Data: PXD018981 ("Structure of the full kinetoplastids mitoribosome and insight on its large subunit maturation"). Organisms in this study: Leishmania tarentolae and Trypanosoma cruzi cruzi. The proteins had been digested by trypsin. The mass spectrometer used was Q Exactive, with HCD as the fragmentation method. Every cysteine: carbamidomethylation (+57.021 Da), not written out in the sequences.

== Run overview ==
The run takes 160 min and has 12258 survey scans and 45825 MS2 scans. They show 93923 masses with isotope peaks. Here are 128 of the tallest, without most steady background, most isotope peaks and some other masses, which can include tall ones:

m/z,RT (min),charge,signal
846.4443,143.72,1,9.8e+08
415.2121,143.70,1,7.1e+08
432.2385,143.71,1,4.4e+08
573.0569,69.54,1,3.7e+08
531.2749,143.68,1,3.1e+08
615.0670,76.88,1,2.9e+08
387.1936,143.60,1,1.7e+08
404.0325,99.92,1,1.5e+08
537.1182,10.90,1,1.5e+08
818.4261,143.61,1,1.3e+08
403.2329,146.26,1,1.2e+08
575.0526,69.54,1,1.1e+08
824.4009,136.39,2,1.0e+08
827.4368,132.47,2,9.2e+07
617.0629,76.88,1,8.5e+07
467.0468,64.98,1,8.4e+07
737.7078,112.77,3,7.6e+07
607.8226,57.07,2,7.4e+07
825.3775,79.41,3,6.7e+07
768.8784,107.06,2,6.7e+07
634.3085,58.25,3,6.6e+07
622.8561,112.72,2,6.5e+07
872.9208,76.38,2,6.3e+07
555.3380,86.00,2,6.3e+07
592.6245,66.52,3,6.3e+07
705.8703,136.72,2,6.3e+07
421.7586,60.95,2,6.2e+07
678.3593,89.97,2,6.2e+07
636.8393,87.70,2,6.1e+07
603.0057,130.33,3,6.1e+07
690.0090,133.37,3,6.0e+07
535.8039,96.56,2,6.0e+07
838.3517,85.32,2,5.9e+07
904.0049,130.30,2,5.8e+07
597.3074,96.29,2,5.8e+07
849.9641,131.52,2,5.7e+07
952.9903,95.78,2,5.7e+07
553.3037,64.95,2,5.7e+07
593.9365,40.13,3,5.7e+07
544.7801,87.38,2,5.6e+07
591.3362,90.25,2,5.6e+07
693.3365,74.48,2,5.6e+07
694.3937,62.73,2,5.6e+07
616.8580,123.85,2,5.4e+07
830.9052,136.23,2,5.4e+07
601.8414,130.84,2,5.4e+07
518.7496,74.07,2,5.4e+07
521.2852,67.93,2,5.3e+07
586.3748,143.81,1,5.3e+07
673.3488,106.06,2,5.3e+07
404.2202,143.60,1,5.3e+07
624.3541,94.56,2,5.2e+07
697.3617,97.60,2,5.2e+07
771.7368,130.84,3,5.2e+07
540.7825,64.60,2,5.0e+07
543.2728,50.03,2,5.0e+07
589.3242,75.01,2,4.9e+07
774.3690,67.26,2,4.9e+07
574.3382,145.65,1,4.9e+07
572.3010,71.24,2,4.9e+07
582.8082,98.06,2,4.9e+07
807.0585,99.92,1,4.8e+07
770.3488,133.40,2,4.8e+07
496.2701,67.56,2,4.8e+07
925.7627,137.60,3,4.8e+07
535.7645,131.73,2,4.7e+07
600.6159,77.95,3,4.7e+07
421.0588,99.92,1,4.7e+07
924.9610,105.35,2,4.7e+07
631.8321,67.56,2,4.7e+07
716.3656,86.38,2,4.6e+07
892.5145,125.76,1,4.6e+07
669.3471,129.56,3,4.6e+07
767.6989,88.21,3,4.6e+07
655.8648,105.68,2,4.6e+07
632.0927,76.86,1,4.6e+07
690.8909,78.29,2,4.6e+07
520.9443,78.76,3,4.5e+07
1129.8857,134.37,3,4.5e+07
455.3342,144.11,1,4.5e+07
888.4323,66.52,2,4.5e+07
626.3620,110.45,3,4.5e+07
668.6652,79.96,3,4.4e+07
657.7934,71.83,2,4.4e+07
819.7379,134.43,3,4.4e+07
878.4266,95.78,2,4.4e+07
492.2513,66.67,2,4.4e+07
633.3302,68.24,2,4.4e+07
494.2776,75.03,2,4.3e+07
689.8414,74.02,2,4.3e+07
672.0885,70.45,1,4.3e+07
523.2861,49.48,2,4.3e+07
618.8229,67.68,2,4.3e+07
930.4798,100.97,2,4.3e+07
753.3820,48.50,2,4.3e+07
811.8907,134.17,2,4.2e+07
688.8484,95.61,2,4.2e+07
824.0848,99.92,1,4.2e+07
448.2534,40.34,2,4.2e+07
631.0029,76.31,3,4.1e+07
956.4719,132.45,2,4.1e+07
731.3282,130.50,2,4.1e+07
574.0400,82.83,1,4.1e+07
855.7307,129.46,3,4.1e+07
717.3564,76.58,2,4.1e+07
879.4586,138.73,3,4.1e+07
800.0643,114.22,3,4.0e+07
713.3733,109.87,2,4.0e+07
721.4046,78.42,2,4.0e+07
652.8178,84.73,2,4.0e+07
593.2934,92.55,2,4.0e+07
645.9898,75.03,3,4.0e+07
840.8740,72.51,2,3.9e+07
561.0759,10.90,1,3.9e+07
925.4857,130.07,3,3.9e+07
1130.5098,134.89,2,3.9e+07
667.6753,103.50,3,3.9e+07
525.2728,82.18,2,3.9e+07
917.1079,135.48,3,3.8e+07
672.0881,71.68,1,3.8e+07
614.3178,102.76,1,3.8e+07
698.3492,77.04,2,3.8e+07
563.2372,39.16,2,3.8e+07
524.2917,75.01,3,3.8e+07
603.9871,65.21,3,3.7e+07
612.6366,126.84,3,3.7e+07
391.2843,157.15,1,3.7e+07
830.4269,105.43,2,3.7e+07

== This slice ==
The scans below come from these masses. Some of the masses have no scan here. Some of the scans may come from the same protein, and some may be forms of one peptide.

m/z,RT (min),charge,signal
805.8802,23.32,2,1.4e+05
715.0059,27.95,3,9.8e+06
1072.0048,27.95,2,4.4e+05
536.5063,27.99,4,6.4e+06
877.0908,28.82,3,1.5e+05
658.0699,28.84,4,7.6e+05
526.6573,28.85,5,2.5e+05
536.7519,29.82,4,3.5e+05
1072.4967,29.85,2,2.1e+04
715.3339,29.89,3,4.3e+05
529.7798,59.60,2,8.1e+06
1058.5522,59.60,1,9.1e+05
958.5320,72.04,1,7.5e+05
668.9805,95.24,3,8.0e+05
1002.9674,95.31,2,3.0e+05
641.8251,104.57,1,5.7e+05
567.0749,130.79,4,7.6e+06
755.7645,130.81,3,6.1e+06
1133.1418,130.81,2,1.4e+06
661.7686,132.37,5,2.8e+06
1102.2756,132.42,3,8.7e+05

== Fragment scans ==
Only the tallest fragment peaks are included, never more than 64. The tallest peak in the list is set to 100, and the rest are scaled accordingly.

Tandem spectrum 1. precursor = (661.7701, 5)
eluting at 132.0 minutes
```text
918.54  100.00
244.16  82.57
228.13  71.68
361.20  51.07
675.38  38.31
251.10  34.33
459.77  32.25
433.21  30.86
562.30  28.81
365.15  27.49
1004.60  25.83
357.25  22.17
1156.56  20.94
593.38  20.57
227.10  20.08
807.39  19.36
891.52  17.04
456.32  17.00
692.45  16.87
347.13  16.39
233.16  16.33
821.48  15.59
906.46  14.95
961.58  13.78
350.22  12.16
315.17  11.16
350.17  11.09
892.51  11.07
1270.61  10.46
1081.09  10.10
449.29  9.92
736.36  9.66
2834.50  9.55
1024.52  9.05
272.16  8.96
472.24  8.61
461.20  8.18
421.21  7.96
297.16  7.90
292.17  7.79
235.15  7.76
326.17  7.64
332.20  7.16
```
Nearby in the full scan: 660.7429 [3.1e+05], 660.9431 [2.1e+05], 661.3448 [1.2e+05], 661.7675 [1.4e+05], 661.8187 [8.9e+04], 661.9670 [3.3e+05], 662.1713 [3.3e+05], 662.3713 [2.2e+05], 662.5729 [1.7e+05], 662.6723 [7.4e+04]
Best hit: INSYVATYKLDDPQWRPLLLPEVHVLPK, 0.90
Annotation: 244.16 = y(2) | 357.25 = y(3) | 456.32 = y(4) | 593.38 = y(5) | 692.45 = y(6) | 821.48 = y(7) | 918.54 = y(8) | 459.77 = y(8)++ | 961.58 = y(16)++ | 228.13 = b(2) | 315.17 = b(3) | 1024.52 = b(17)++ | 297.16 = b(3)-H2O | 461.20 = b(4)-NH3 | 227.10 = int(PE) | 251.10 = int(SY) | 272.16 = int(VAT) | 326.17 = int(PEV) | 347.13 = int(NSY-H2O) | 350.17 = int(SYV) | 365.15 = int(NSY) | 421.21 = int(SYVA) | 449.29 = int(VHVL) | 472.24 = int(KLDD) | 562.30 = int(PEVHV) | 675.38 = int(PEVHVL)

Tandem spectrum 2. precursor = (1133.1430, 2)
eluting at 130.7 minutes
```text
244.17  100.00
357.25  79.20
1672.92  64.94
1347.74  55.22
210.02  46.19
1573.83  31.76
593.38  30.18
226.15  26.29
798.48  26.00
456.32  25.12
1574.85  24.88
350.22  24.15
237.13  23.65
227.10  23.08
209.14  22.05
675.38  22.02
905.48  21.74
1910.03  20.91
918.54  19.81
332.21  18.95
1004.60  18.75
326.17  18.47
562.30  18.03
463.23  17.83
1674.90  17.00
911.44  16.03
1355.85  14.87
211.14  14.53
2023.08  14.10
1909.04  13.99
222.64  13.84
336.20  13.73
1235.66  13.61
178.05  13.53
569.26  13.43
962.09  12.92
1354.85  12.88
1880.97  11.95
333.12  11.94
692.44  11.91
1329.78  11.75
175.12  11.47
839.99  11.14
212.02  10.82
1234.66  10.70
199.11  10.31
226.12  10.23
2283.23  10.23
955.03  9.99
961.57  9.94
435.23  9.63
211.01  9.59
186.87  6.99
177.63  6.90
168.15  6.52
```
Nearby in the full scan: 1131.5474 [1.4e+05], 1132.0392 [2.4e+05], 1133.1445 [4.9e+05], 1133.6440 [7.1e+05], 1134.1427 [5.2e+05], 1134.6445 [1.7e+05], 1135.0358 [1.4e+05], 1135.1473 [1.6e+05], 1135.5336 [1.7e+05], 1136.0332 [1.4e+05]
Compared with scan 1, the neutral mass is about 1039.54 Da lighter. Shared peaks include that scan's y(2), y(3), y(4), y(5), y(6), y(8) and y(16)++.
Best hit: LDDPQWRPLLLPEVHVLPK, 0.99
Annotation: 244.17 = y(2) | 357.25 = y(3) | 456.32 = y(4) | 593.38 = y(5) | 692.44 = y(6) | 918.54 = y(8) | 1354.85 = y(12) | 961.57 = y(16)++ | 569.26 = b(5) | 911.44 = b(7) | 1234.66 = b(10) | 1347.74 = b(11) | 1573.83 = b(13) | 1672.92 = b(14) | 905.48 = b(15)++ | 1909.04 = b(16) | 955.03 = b(16)++ | 226.15 = y(2)-H2O | 199.11 = int(PE-CO) | 209.14 = int(VH-CO) | 211.14 = int(PL) | 226.12 = int(PQ) | 227.10 = int(PE) | 237.13 = int(VH) | 326.17 = int(PEV) | 336.20 = int(VHV) | 350.22 = int(HVL) | 463.23 = int(PEVH) | 562.30 = int(PEVHV) | 675.38 = int(PEVHVL) | 1235.66 = b(10) isotope | 1355.85 = y(12) isotope | 1910.03 = b(16) isotope

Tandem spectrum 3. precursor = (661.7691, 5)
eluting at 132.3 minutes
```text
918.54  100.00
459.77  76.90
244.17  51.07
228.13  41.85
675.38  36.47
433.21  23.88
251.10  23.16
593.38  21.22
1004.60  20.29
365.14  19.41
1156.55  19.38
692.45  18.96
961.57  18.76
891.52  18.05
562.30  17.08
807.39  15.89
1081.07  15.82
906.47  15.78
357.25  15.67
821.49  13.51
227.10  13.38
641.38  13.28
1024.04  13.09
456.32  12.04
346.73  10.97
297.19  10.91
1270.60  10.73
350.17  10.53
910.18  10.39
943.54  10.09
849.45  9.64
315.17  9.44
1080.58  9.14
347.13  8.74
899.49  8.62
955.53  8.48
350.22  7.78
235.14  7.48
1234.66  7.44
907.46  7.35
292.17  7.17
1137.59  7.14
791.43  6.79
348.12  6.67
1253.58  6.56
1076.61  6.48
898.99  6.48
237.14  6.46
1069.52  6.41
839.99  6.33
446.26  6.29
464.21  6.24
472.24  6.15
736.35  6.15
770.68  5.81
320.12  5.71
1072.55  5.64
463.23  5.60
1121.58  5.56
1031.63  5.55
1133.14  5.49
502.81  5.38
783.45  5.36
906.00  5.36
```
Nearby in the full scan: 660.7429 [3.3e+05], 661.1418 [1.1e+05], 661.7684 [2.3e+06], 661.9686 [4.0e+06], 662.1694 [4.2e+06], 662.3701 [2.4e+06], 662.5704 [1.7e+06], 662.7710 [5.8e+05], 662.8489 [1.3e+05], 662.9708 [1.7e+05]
The same precursor as scan 1 and at about the same time. Shared peaks include scan 1's y(3), y(4), y(5), y(6), y(7), y(8), y(8)++ and y(16)++.
Best hit: INSYVATYKLDDPQWRPLLLPEVHVLPK, 0.99
Annotation: 244.17 = y(2) | 357.25 = y(3) | 456.32 = y(4) | 593.38 = y(5) | 297.19 = y(5)++ | 692.45 = y(6) | 346.73 = y(6)++ | 821.49 = y(7) | 918.54 = y(8) | 459.77 = y(8)++ | 1031.63 = y(9) | 961.57 = y(16)++ | 641.38 = y(16)+++ | 1076.61 = y(18)++ | 1133.14 = y(19)++ | 910.18 = y(23)+++ | 228.13 = b(2) | 315.17 = b(3) | 1137.59 = b(19)++ | 1072.55 = b(18)-NH3++ | 227.10 = int(PE) | 237.14 = int(VH) | 251.10 = int(SY) | 292.17 = int(YK) | 347.13 = int(NSY-H2O) | 350.17 = int(SYV) | 350.22 = int(HVL) | 365.14 = int(NSY) | 463.23 = int(PEVH) | 472.24 = int(KLDD) | 562.30 = int(PEVHV) | 675.38 = int(PEVHVL)

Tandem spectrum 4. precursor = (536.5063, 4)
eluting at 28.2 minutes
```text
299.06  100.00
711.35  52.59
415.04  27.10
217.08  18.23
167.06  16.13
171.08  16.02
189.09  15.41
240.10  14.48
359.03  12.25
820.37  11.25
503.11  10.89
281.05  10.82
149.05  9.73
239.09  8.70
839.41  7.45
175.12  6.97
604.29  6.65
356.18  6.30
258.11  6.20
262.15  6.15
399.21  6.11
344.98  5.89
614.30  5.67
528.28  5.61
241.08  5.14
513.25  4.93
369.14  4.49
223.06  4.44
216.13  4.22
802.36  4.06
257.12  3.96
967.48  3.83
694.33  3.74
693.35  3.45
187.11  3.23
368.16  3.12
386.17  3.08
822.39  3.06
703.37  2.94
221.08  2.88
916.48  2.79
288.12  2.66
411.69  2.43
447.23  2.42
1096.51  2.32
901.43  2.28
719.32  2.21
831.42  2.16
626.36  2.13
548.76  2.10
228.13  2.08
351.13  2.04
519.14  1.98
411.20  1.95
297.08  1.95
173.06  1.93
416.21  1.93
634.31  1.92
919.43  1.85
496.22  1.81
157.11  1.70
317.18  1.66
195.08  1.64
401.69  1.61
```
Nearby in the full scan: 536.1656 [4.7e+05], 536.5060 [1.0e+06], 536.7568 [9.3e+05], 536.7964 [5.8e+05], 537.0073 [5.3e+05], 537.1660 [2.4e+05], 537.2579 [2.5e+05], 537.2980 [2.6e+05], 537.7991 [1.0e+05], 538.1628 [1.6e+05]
Best hit: TDTSKTADVQEQQPTNHSR, 0.99
Annotation: 175.12 = y(1) | 262.15 = y(2) | 399.21 = y(3) | 513.25 = y(4) | 614.30 = y(5) | 711.35 = y(6) | 356.18 = y(6)++ | 839.41 = y(7) | 967.48 = y(8) | 1096.51 = y(9) | 548.76 = y(9)++ | 217.08 = b(2) | 634.31 = b(6) | 820.37 = b(8) | 919.43 = b(9) | 157.11 = y(1)-H2O | 693.35 = y(6)-H2O | 694.33 = y(6)-NH3 | 822.39 = y(7)-NH3 | 411.20 = y(7)-H2O++ | 411.69 = y(7)-NH3++ | 802.36 = b(8)-H2O | 401.69 = b(8)-H2O++ | 901.43 = b(9)-H2O | 189.09 = a(2) | 288.12 = int(TAD) | 317.18 = int(TSK) | 368.16 = int(QEQ-H2O) | 386.17 = int(QEQ) | 416.21 = int(KTAD)

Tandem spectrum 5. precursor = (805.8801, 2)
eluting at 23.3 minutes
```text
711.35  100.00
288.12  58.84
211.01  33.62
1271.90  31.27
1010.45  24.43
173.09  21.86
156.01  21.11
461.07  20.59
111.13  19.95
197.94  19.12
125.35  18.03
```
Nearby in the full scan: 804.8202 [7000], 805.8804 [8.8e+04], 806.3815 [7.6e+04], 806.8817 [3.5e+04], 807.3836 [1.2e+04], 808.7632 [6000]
Best hit: TADVQEQQPTNHSR, 0.60; or something else, 0.40
Annotation: 711.35 = y(6) | 173.09 = b(2) | 288.12 = b(3)

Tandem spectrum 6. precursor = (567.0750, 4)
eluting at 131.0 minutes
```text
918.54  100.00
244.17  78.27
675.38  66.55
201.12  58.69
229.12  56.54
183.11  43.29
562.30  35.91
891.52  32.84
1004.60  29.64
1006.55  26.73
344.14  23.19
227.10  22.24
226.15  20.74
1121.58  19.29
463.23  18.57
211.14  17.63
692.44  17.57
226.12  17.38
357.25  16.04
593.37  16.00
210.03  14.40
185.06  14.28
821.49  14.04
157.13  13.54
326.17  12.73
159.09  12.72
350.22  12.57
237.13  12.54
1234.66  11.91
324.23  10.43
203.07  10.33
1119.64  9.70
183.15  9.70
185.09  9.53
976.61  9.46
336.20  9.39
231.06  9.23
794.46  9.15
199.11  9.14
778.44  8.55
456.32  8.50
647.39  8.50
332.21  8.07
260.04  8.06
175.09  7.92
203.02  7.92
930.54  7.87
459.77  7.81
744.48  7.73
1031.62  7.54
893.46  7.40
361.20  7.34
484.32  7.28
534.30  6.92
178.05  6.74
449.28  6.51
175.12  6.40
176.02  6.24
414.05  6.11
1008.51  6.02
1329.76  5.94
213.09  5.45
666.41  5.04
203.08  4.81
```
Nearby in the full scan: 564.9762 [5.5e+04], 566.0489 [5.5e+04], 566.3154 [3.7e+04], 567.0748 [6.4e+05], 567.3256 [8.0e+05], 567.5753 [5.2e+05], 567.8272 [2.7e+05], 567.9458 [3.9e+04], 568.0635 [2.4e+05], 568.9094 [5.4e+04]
Same neutral mass as scan 2, in a different charge state and at about the same time. Shared peaks include that scan's b(10), y(2), y(3), y(4), y(5), y(6) and y(8).
Best hit: LDDPQWRPLLLPEVHVLPK, 0.99
Annotation: 244.17 = y(2) | 357.25 = y(3) | 456.32 = y(4) | 593.37 = y(5) | 692.44 = y(6) | 821.49 = y(7) | 918.54 = y(8) | 459.77 = y(8)++ | 1031.62 = y(9) | 229.12 = b(2) | 344.14 = b(3) | 1121.58 = b(9) | 1234.66 = b(10) | 226.15 = y(2)-H2O | 201.12 = a(2) | 183.15 = int(PL-CO) | 185.09 = int(DP-CO) | 199.11 = int(PE-CO) | 203.07 = int(DD-CO) | 211.14 = int(PL) | 213.09 = int(DP) | 226.12 = int(PQ) | 227.10 = int(PE) | 231.06 = int(DD) | 237.13 = int(VH) | 324.23 = int(PLL) | 326.17 = int(PEV) | 336.20 = int(VHV) | 350.22 = int(HVL) | 449.28 = int(VHVL) | 463.23 = int(PEVH) | 562.30 = int(PEVHV) | 675.38 = int(PEVHVL) | 778.44 = int(PQWRPL) | 159.09 = imm(W)

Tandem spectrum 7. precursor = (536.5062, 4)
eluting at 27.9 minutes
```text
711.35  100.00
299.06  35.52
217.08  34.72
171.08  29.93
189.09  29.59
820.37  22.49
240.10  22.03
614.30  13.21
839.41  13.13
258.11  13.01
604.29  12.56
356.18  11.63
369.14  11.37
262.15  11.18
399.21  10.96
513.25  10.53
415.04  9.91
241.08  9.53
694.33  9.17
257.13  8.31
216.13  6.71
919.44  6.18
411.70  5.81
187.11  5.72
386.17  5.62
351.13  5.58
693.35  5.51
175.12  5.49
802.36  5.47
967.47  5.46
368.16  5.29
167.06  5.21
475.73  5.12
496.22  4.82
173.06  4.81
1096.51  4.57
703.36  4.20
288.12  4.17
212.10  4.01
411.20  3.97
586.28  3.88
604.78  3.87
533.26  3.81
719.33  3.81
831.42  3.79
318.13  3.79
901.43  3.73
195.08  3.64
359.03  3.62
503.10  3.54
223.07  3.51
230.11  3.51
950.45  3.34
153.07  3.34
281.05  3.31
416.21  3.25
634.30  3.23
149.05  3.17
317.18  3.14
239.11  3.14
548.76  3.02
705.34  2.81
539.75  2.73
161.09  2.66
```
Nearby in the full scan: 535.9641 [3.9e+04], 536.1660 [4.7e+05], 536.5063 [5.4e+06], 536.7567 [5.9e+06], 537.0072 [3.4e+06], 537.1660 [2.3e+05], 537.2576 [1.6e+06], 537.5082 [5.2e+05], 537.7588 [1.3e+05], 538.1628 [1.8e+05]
The same precursor as scan 4 and at about the same time. Shared peaks include that scan's y(4), y(5), y(6), y(6)++, y(7), y(8), y(9) and y(9)++.
Best hit: TDTSKTADVQEQQPTNHSR, 0.99
Annotation: 175.12 = y(1) | 262.15 = y(2) | 399.21 = y(3) | 513.25 = y(4) | 614.30 = y(5) | 711.35 = y(6) | 356.18 = y(6)++ | 839.41 = y(7) | 967.47 = y(8) | 1096.51 = y(9) | 548.76 = y(9)++ | 217.08 = b(2) | 318.13 = b(3) | 533.26 = b(5) | 634.30 = b(6) | 705.34 = b(7) | 820.37 = b(8) | 919.44 = b(9) | 496.22 = y(4)-NH3 | 693.35 = y(6)-H2O | 694.33 = y(6)-NH3 | 411.20 = y(7)-H2O++ | 411.70 = y(7)-NH3++ | 950.45 = y(8)-NH3 | 475.73 = y(8)-NH3++ | 539.75 = y(9)-H2O++ | 802.36 = b(8)-H2O | 901.43 = b(9)-H2O | 189.09 = a(2) | 216.13 = int(SK) | 230.11 = int(QE-CO) | 240.10 = int(QE-H2O) | 257.13 = int(QQ) | 258.11 = int(QE) | 288.12 = int(TAD) | 317.18 = int(TSK) | 368.16 = int(QEQ-H2O) | 386.17 = int(QEQ) | 416.21 = int(KTAD)

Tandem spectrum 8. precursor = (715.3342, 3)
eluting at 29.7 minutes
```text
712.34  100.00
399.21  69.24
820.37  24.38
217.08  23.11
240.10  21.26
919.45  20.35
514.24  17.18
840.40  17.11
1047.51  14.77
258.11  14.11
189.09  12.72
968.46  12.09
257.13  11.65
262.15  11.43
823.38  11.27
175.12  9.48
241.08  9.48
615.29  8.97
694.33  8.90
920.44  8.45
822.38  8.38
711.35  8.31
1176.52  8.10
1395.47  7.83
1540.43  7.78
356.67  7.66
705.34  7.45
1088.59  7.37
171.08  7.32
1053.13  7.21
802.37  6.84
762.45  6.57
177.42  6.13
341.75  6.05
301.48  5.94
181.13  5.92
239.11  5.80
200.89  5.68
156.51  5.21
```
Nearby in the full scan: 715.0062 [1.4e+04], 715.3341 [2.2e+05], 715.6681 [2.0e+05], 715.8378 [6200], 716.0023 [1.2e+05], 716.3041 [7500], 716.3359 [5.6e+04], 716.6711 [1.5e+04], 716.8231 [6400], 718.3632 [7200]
Compared with scan 4, the neutral mass is about 0.98 Da heavier. The peaks in common include scan 4's b(2), b(8), b(9), y(1), y(2) and y(3). Moved by the same mass, divided by the ion's charge: scan 4's y(4) to 514.24, y(5) to 615.29, y(6) to 712.34, y(6)++ to 356.67, y(7) to 840.40.
Best hit: TDTSKTADVQEQQPTN(+0.98)HSR, 0.98
Annotation: 175.12 = y(1) | 262.15 = y(2) | 399.21 = y(3) | 514.24 = y(4) | 615.29 = y(5) | 712.34 = y(6) | 356.67 = y(6)++ | 840.40 = y(7) | 968.46 = y(8) | 217.08 = b(2) | 705.34 = b(7) | 820.37 = b(8) | 919.45 = b(9) | 694.33 = y(6)-H2O | 822.38 = y(7)-H2O | 823.38 = y(7)-NH3 | 189.09 = a(2) | 240.10 = int(QE-H2O) | 257.13 = int(QQ) | 258.11 = int(QE)

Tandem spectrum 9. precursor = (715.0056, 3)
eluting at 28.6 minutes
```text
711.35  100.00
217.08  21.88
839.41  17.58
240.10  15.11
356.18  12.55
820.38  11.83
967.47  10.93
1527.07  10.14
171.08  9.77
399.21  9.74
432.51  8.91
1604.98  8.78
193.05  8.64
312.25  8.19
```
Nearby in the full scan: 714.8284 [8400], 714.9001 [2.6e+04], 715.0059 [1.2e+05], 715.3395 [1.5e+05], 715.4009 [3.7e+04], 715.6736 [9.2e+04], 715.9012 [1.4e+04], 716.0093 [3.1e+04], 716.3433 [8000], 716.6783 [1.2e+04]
Same neutral mass as scan 7, in a different charge state. Recurring here: that scan's b(2), b(8), y(3), y(6), y(6)++, y(7) and y(8).
Best hit: TDTSKTADVQEQQPTNHSR, 0.90
Annotation: 399.21 = y(3) | 711.35 = y(6) | 356.18 = y(6)++ | 839.41 = y(7) | 967.47 = y(8) | 217.08 = b(2) | 820.38 = b(8)

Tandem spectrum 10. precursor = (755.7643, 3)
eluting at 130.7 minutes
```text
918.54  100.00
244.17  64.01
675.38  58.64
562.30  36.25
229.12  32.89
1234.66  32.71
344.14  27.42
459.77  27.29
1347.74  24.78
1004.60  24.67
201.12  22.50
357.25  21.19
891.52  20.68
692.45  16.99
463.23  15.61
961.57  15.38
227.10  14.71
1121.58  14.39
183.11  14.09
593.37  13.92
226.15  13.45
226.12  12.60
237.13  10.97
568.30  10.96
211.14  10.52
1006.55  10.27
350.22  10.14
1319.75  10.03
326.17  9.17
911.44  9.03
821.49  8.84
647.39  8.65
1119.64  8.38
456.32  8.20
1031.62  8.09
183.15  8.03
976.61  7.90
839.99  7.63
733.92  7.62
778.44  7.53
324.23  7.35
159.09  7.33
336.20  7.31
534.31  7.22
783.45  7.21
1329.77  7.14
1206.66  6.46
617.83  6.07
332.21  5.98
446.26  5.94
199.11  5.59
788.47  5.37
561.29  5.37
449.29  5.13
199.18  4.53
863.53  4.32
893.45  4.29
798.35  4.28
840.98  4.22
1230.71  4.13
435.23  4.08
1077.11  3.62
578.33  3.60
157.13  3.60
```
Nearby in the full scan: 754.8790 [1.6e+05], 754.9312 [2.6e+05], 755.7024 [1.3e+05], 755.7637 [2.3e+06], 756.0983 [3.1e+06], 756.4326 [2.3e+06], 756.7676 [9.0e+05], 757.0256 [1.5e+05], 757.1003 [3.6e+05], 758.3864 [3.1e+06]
The same neutral mass as scan 6, at another charge and at about the same time. Recurring here: that scan's y(3), y(4), y(5), y(6), y(7), y(8), y(8)++ and y(9).
Best hit: LDDPQWRPLLLPEVHVLPK, 0.99
Annotation: 244.17 = y(2) | 357.25 = y(3) | 456.32 = y(4) | 593.37 = y(5) | 692.45 = y(6) | 821.49 = y(7) | 918.54 = y(8) | 459.77 = y(8)++ | 1031.62 = y(9) | 961.57 = y(16)++ | 229.12 = b(2) | 344.14 = b(3) | 911.44 = b(7) | 1121.58 = b(9) | 561.29 = b(9)++ | 1234.66 = b(10) | 617.83 = b(10)++ | 1347.74 = b(11) | 226.15 = y(2)-H2O | 201.12 = a(2) | 1206.66 = a(10) | 1319.75 = a(11) | 183.15 = int(PL-CO) | 199.11 = int(PE-CO) | 211.14 = int(PL) | 226.12 = int(PQ) | 227.10 = int(PE) | 237.13 = int(VH) | 324.23 = int(PLL) | 326.17 = int(PEV) | 336.20 = int(VHV) | 350.22 = int(HVL) | 449.29 = int(VHVL) | 463.23 = int(PEVH) | 562.30 = int(PEVHV) | 568.30 = int(PQWR) | 675.38 = int(PEVHVL) | 778.44 = int(PQWRPL) | 159.09 = imm(W)

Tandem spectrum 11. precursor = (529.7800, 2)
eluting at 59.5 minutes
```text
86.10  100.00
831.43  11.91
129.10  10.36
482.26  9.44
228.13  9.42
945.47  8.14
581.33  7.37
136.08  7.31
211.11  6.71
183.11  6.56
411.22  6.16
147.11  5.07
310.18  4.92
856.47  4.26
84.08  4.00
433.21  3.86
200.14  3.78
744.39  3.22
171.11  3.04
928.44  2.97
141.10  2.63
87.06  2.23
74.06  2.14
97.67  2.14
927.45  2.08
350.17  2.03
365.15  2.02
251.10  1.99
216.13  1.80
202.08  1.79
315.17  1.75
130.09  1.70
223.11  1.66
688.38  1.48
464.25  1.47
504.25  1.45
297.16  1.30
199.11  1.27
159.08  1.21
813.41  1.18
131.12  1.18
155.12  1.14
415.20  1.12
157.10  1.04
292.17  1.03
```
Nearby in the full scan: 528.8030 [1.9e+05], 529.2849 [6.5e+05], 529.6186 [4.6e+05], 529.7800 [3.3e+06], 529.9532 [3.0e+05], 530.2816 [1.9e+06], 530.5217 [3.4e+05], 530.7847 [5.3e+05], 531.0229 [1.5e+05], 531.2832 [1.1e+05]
Best hit: INSYVATYK, 0.99
Annotation: 147.11 = y(1) | 310.18 = y(2) | 411.22 = y(3) | 482.26 = y(4) | 581.33 = y(5) | 744.39 = y(6) | 831.43 = y(7) | 945.47 = y(8) | 228.13 = b(2) | 315.17 = b(3) | 129.10 = y(1)-H2O | 130.09 = y(1)-NH3 | 292.17 = y(2)-H2O | 464.25 = y(4)-H2O | 813.41 = y(7)-H2O | 927.45 = y(8)-H2O | 928.44 = y(8)-NH3 | 211.11 = b(2)-NH3 | 297.16 = b(3)-H2O | 200.14 = a(2) | 171.11 = int(VA) | 202.08 = int(NS) | 223.11 = int(SY-CO) | 251.10 = int(SY) | 350.17 = int(SYV) | 365.15 = int(NSY) | 74.06 = imm(T) | 84.08 = imm(K-NH3) | 86.10 = imm(L/I) | 87.06 = imm(N) | 136.08 = imm(Y)

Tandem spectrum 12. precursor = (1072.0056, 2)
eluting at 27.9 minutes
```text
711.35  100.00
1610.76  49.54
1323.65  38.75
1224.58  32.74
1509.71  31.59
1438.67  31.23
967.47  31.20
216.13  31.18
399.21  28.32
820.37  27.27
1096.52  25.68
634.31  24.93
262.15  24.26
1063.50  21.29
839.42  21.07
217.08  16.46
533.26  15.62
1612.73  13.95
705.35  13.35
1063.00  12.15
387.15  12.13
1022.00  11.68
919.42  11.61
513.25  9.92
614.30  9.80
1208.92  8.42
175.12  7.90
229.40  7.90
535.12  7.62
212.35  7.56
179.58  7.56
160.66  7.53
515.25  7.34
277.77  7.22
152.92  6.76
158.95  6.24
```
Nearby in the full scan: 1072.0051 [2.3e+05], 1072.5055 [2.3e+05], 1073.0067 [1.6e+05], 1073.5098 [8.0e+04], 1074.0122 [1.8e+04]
The same neutral mass as scan 4, in a different charge state and at about the same time. Recurring here: scan 4's y(2), y(3), y(4), y(5), y(6), y(7), y(8) and y(9).
Best hit: TDTSKTADVQEQQPTNHSR, 0.99
Annotation: 175.12 = y(1) | 262.15 = y(2) | 399.21 = y(3) | 513.25 = y(4) | 614.30 = y(5) | 711.35 = y(6) | 839.42 = y(7) | 967.47 = y(8) | 1096.52 = y(9) | 1224.58 = y(10) | 1323.65 = y(11) | 1438.67 = y(12) | 1509.71 = y(13) | 1610.76 = y(14) | 217.08 = b(2) | 533.26 = b(5) | 634.31 = b(6) | 705.35 = b(7) | 820.37 = b(8) | 387.15 = b(4)-H2O | 515.25 = b(5)-H2O | 1063.00 = prec-H2O++ | 1063.50 = prec-NH3++ | 216.13 = int(SK)

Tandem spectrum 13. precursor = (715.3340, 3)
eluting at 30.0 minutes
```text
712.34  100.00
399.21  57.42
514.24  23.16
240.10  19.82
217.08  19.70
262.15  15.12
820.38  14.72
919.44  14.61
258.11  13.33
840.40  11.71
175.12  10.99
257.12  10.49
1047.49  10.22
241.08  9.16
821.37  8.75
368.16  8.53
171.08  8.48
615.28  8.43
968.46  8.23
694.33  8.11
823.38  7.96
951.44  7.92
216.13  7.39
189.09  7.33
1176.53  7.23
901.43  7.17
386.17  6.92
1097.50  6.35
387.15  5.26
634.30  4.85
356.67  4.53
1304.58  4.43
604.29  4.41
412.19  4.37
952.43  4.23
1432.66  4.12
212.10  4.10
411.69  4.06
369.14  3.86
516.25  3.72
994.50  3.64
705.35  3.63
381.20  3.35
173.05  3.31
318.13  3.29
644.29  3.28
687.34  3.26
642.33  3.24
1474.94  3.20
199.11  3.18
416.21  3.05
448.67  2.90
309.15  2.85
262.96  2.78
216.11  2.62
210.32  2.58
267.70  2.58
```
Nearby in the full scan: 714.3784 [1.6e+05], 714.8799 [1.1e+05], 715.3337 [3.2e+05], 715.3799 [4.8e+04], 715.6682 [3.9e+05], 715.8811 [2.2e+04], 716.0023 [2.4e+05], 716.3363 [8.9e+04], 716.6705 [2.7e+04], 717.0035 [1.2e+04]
The same precursor as scan 8 and at about the same time. Recurring here: that scan's y(2), y(3), y(4), y(5), y(6), y(6)++, y(7) and y(8).
Best hit: TDTSKTADVQEQQPTN(+0.98)HSR, 0.99
Annotation: 175.12 = y(1) | 262.15 = y(2) | 399.21 = y(3) | 514.24 = y(4) | 615.28 = y(5) | 712.34 = y(6) | 356.67 = y(6)++ | 840.40 = y(7) | 968.46 = y(8) | 1097.50 = y(9) | 217.08 = b(2) | 318.13 = b(3) | 634.30 = b(6) | 705.35 = b(7) | 820.38 = b(8) | 919.44 = b(9) | 1047.49 = b(10) | 1176.53 = b(11) | 1304.58 = b(12) | 1432.66 = b(13) | 381.20 = y(3)-H2O | 694.33 = y(6)-H2O | 823.38 = y(7)-NH3 | 411.69 = y(7)-H2O++ | 412.19 = y(7)-NH3++ | 951.44 = y(8)-NH3 | 387.15 = b(4)-H2O | 687.34 = b(7)-H2O | 901.43 = b(9)-H2O | 644.29 = b(12)-NH3++ | 189.09 = a(2) | 199.11 = int(PT) | 216.13 = int(SK) | 240.10 = int(QE-H2O) | 257.12 = int(QQ) | 258.11 = int(QE) | 368.16 = int(QEQ-H2O) | 386.17 = int(QEQ)

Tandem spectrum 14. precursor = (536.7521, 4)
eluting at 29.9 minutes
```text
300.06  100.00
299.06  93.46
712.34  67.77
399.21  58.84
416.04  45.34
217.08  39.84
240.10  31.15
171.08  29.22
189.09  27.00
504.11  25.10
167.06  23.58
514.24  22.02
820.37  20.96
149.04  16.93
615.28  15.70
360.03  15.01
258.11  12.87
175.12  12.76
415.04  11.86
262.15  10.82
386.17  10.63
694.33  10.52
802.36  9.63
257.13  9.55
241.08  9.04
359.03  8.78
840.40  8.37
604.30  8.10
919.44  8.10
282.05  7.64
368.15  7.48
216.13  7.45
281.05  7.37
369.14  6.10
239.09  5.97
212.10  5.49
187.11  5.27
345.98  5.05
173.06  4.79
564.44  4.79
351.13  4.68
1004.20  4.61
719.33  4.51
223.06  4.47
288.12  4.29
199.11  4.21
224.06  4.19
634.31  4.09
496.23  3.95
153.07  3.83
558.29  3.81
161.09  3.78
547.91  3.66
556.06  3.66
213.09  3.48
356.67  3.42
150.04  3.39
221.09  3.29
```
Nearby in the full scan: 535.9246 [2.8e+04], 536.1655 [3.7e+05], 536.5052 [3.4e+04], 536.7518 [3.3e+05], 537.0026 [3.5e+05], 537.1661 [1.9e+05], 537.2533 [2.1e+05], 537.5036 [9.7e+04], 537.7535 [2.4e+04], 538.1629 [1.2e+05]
Same neutral mass as scan 13, at another charge and at about the same time. Recurring here: scan 13's y(1), y(2), y(3), y(4), y(5), y(6), y(6)++ and y(7).
Best hit: TDTSKTADVQEQQPTN(+0.98)HSR, 0.99
Annotation: 175.12 = y(1) | 262.15 = y(2) | 399.21 = y(3) | 514.24 = y(4) | 615.28 = y(5) | 712.34 = y(6) | 356.67 = y(6)++ | 840.40 = y(7) | 217.08 = b(2) | 634.31 = b(6) | 820.37 = b(8) | 919.44 = b(9) | 496.23 = y(4)-H2O | 694.33 = y(6)-H2O | 802.36 = b(8)-H2O | 189.09 = a(2) | 368.15 = int(QEQ-H2O) | 386.17 = int(QEQ)

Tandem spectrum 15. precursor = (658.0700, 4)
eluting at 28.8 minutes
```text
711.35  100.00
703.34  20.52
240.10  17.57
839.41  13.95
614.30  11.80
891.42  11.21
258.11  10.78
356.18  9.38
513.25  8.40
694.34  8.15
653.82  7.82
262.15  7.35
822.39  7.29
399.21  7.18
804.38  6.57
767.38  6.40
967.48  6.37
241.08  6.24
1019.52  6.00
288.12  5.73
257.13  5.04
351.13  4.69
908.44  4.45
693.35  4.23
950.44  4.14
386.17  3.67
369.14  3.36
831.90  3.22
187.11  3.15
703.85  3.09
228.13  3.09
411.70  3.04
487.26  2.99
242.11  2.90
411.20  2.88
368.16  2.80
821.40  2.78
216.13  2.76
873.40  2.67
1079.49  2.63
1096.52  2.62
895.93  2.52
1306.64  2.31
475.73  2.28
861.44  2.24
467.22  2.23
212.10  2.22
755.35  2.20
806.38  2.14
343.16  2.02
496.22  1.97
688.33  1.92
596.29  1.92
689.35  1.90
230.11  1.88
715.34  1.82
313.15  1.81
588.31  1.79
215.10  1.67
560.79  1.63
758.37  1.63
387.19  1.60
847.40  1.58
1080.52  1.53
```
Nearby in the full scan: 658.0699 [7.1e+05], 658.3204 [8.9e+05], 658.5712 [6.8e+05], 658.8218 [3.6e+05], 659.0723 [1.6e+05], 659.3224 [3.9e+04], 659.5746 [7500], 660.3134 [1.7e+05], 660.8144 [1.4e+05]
Relative to scan 12, the neutral mass is about 486.25 Da heavier. The peaks in common include scan 12's y(2), y(3), y(4), y(5), y(6), y(7), y(8) and y(9). Moved by the same mass: scan 12's b(2) to 703.34 (b(7) here), b(5) to 1019.52 (b(10) here), b(8) to 1306.64 (b(13) here).
Best hit: ASTARTDTSKTADVQEQQPTNHSR, 0.99
Annotation: 262.15 = y(2) | 399.21 = y(3) | 513.25 = y(4) | 614.30 = y(5) | 711.35 = y(6) | 356.18 = y(6)++ | 839.41 = y(7) | 967.48 = y(8) | 1096.52 = y(9) | 755.35 = y(13)++ | 487.26 = b(5) | 588.31 = b(6) | 703.34 = b(7) | 804.38 = b(8) | 891.42 = b(9) | 1019.52 = b(10) | 560.79 = b(11)++ | 596.29 = b(12)++ | 1306.64 = b(13) | 653.82 = b(13)++ | 767.38 = b(15)++ | 831.90 = b(16)++ | 895.93 = b(17)++ | 496.22 = y(4)-NH3 | 693.35 = y(6)-H2O | 694.34 = y(6)-NH3 | 821.40 = y(7)-H2O | 822.39 = y(7)-NH3 | 411.20 = y(7)-H2O++ | 411.70 = y(7)-NH3++ | 950.44 = y(8)-NH3 | 475.73 = y(8)-NH3++ | 1079.49 = y(9)-NH3 | 242.11 = b(3)-H2O | 313.15 = b(4)-H2O | 343.16 = b(7)-H2O++ | 873.40 = b(9)-H2O | 758.37 = b(15)-H2O++ | 187.11 = int(DV-CO) | 215.10 = int(DV) | 216.13 = int(SK) | 228.13 = int(VQ) | 230.11 = int(QE-CO) | 240.10 = int(QE-H2O) | 257.13 = int(QQ) | 258.11 = int(QE) | 288.12 = int(TAD) | 368.16 = int(QEQ-H2O) | 386.17 = int(QEQ) | 387.19 = int(TADV)

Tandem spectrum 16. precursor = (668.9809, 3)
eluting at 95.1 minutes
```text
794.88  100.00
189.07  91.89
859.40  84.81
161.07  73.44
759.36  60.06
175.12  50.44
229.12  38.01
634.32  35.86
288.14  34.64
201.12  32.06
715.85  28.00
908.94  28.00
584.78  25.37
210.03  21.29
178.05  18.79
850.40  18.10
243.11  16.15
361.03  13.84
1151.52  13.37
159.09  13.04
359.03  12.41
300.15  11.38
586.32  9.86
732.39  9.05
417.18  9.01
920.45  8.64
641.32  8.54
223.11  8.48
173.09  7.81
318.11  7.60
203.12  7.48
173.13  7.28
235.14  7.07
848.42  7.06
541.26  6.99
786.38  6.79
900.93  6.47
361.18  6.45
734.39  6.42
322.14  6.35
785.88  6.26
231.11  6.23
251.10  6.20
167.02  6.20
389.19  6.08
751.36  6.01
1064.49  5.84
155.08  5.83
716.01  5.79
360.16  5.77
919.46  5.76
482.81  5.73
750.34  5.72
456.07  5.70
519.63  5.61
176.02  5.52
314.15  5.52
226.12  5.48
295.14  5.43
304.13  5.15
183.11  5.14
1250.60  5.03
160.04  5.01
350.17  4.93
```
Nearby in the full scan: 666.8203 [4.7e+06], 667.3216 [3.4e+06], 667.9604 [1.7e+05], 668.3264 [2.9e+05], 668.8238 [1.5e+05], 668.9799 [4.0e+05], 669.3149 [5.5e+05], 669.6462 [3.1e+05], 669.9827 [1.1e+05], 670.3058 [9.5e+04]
Best hit: GMVEASYVSCAYGIRGER, 0.99
Annotation: 175.12 = y(1) | 361.18 = y(3) | 541.26 = y(9)++ | 584.78 = y(10)++ | 634.32 = y(11)++ | 715.85 = y(12)++ | 759.36 = y(13)++ | 794.88 = y(14)++ | 859.40 = y(15)++ | 908.94 = y(16)++ | 189.07 = b(2) | 288.14 = b(3) | 417.18 = b(4) | 1064.49 = y(9)-NH3 | 1151.52 = y(10)-NH3 | 1250.60 = y(11)-NH3 | 785.88 = y(14)-H2O++ | 850.40 = y(15)-H2O++ | 161.07 = a(2) | 389.19 = a(4) | 201.12 = int(VE-CO) | 203.12 = int(MV-CO) | 223.11 = int(SY-CO) | 229.12 = int(VE) | 231.11 = int(MV) | 251.10 = int(SY) | 300.15 = int(VEA) | 304.13 = int(ASY-H2O) | 322.14 = int(ASY) | 350.17 = int(SYV) | 360.16 = int(MVE) | 786.38 = y(14)-H2O++ isotope

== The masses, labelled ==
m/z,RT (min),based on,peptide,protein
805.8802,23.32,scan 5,TADVQEQQPTNHSR (uncertain),"Uncharacterized protein (A0A640KHI2), if the peptide is right"
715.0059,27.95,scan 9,TDTSKTADVQEQQPTNHSR,Uncharacterized protein (A0A640KHI2)
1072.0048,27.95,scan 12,TDTSKTADVQEQQPTNHSR,Uncharacterized protein (A0A640KHI2)
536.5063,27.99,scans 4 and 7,TDTSKTADVQEQQPTNHSR,Uncharacterized protein (A0A640KHI2)
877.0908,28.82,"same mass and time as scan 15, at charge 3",ASTARTDTSKTADVQEQQPTNHSR,Uncharacterized protein (A0A640KHI2)
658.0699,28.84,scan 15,ASTARTDTSKTADVQEQQPTNHSR,Uncharacterized protein (A0A640KHI2)
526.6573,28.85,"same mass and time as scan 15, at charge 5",ASTARTDTSKTADVQEQQPTNHSR,Uncharacterized protein (A0A640KHI2)
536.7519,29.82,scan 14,TDTSKTADVQEQQPTN(+0.98)HSR,Uncharacterized protein (A0A640KHI2)
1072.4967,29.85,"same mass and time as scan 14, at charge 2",TDTSKTADVQEQQPTN(+0.98)HSR,Uncharacterized protein (A0A640KHI2)
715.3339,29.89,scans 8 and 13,TDTSKTADVQEQQPTN(+0.98)HSR,Uncharacterized protein (A0A640KHI2)
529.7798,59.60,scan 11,INSYVATYK,Uncharacterized protein (A0A640KHI2)
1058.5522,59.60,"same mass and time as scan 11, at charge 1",INSYVATYK,Uncharacterized protein (A0A640KHI2)
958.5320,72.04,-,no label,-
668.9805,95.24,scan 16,GMVEASYVSCAYGIRGER,Uncharacterized protein (A0A640KHI2)
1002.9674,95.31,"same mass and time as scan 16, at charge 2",GMVEASYVSCAYGIRGER,Uncharacterized protein (A0A640KHI2)
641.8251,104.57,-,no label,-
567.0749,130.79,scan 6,LDDPQWRPLLLPEVHVLPK,Uncharacterized protein (A0A640KHI2)
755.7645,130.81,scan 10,LDDPQWRPLLLPEVHVLPK,Uncharacterized protein (A0A640KHI2)
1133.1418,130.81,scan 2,LDDPQWRPLLLPEVHVLPK,Uncharacterized protein (A0A640KHI2)
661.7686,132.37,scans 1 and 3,INSYVATYKLDDPQWRPLLLPEVHVLPK,Uncharacterized protein (A0A640KHI2)
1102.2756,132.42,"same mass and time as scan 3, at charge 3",INSYVATYKLDDPQWRPLLLPEVHVLPK,Uncharacterized protein (A0A640KHI2)

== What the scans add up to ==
- Scans 1, 2, 3, 4, 6, 7, 8, 9, 10, 11, 12, 13, 14, 15 and 16: 6 peptides of Uncharacterized protein (LtaPh_1503300, A0A640KHI2). These scans cover residues 140-191 and 253-270 of its 799 residues. Scan 5 may belong here too.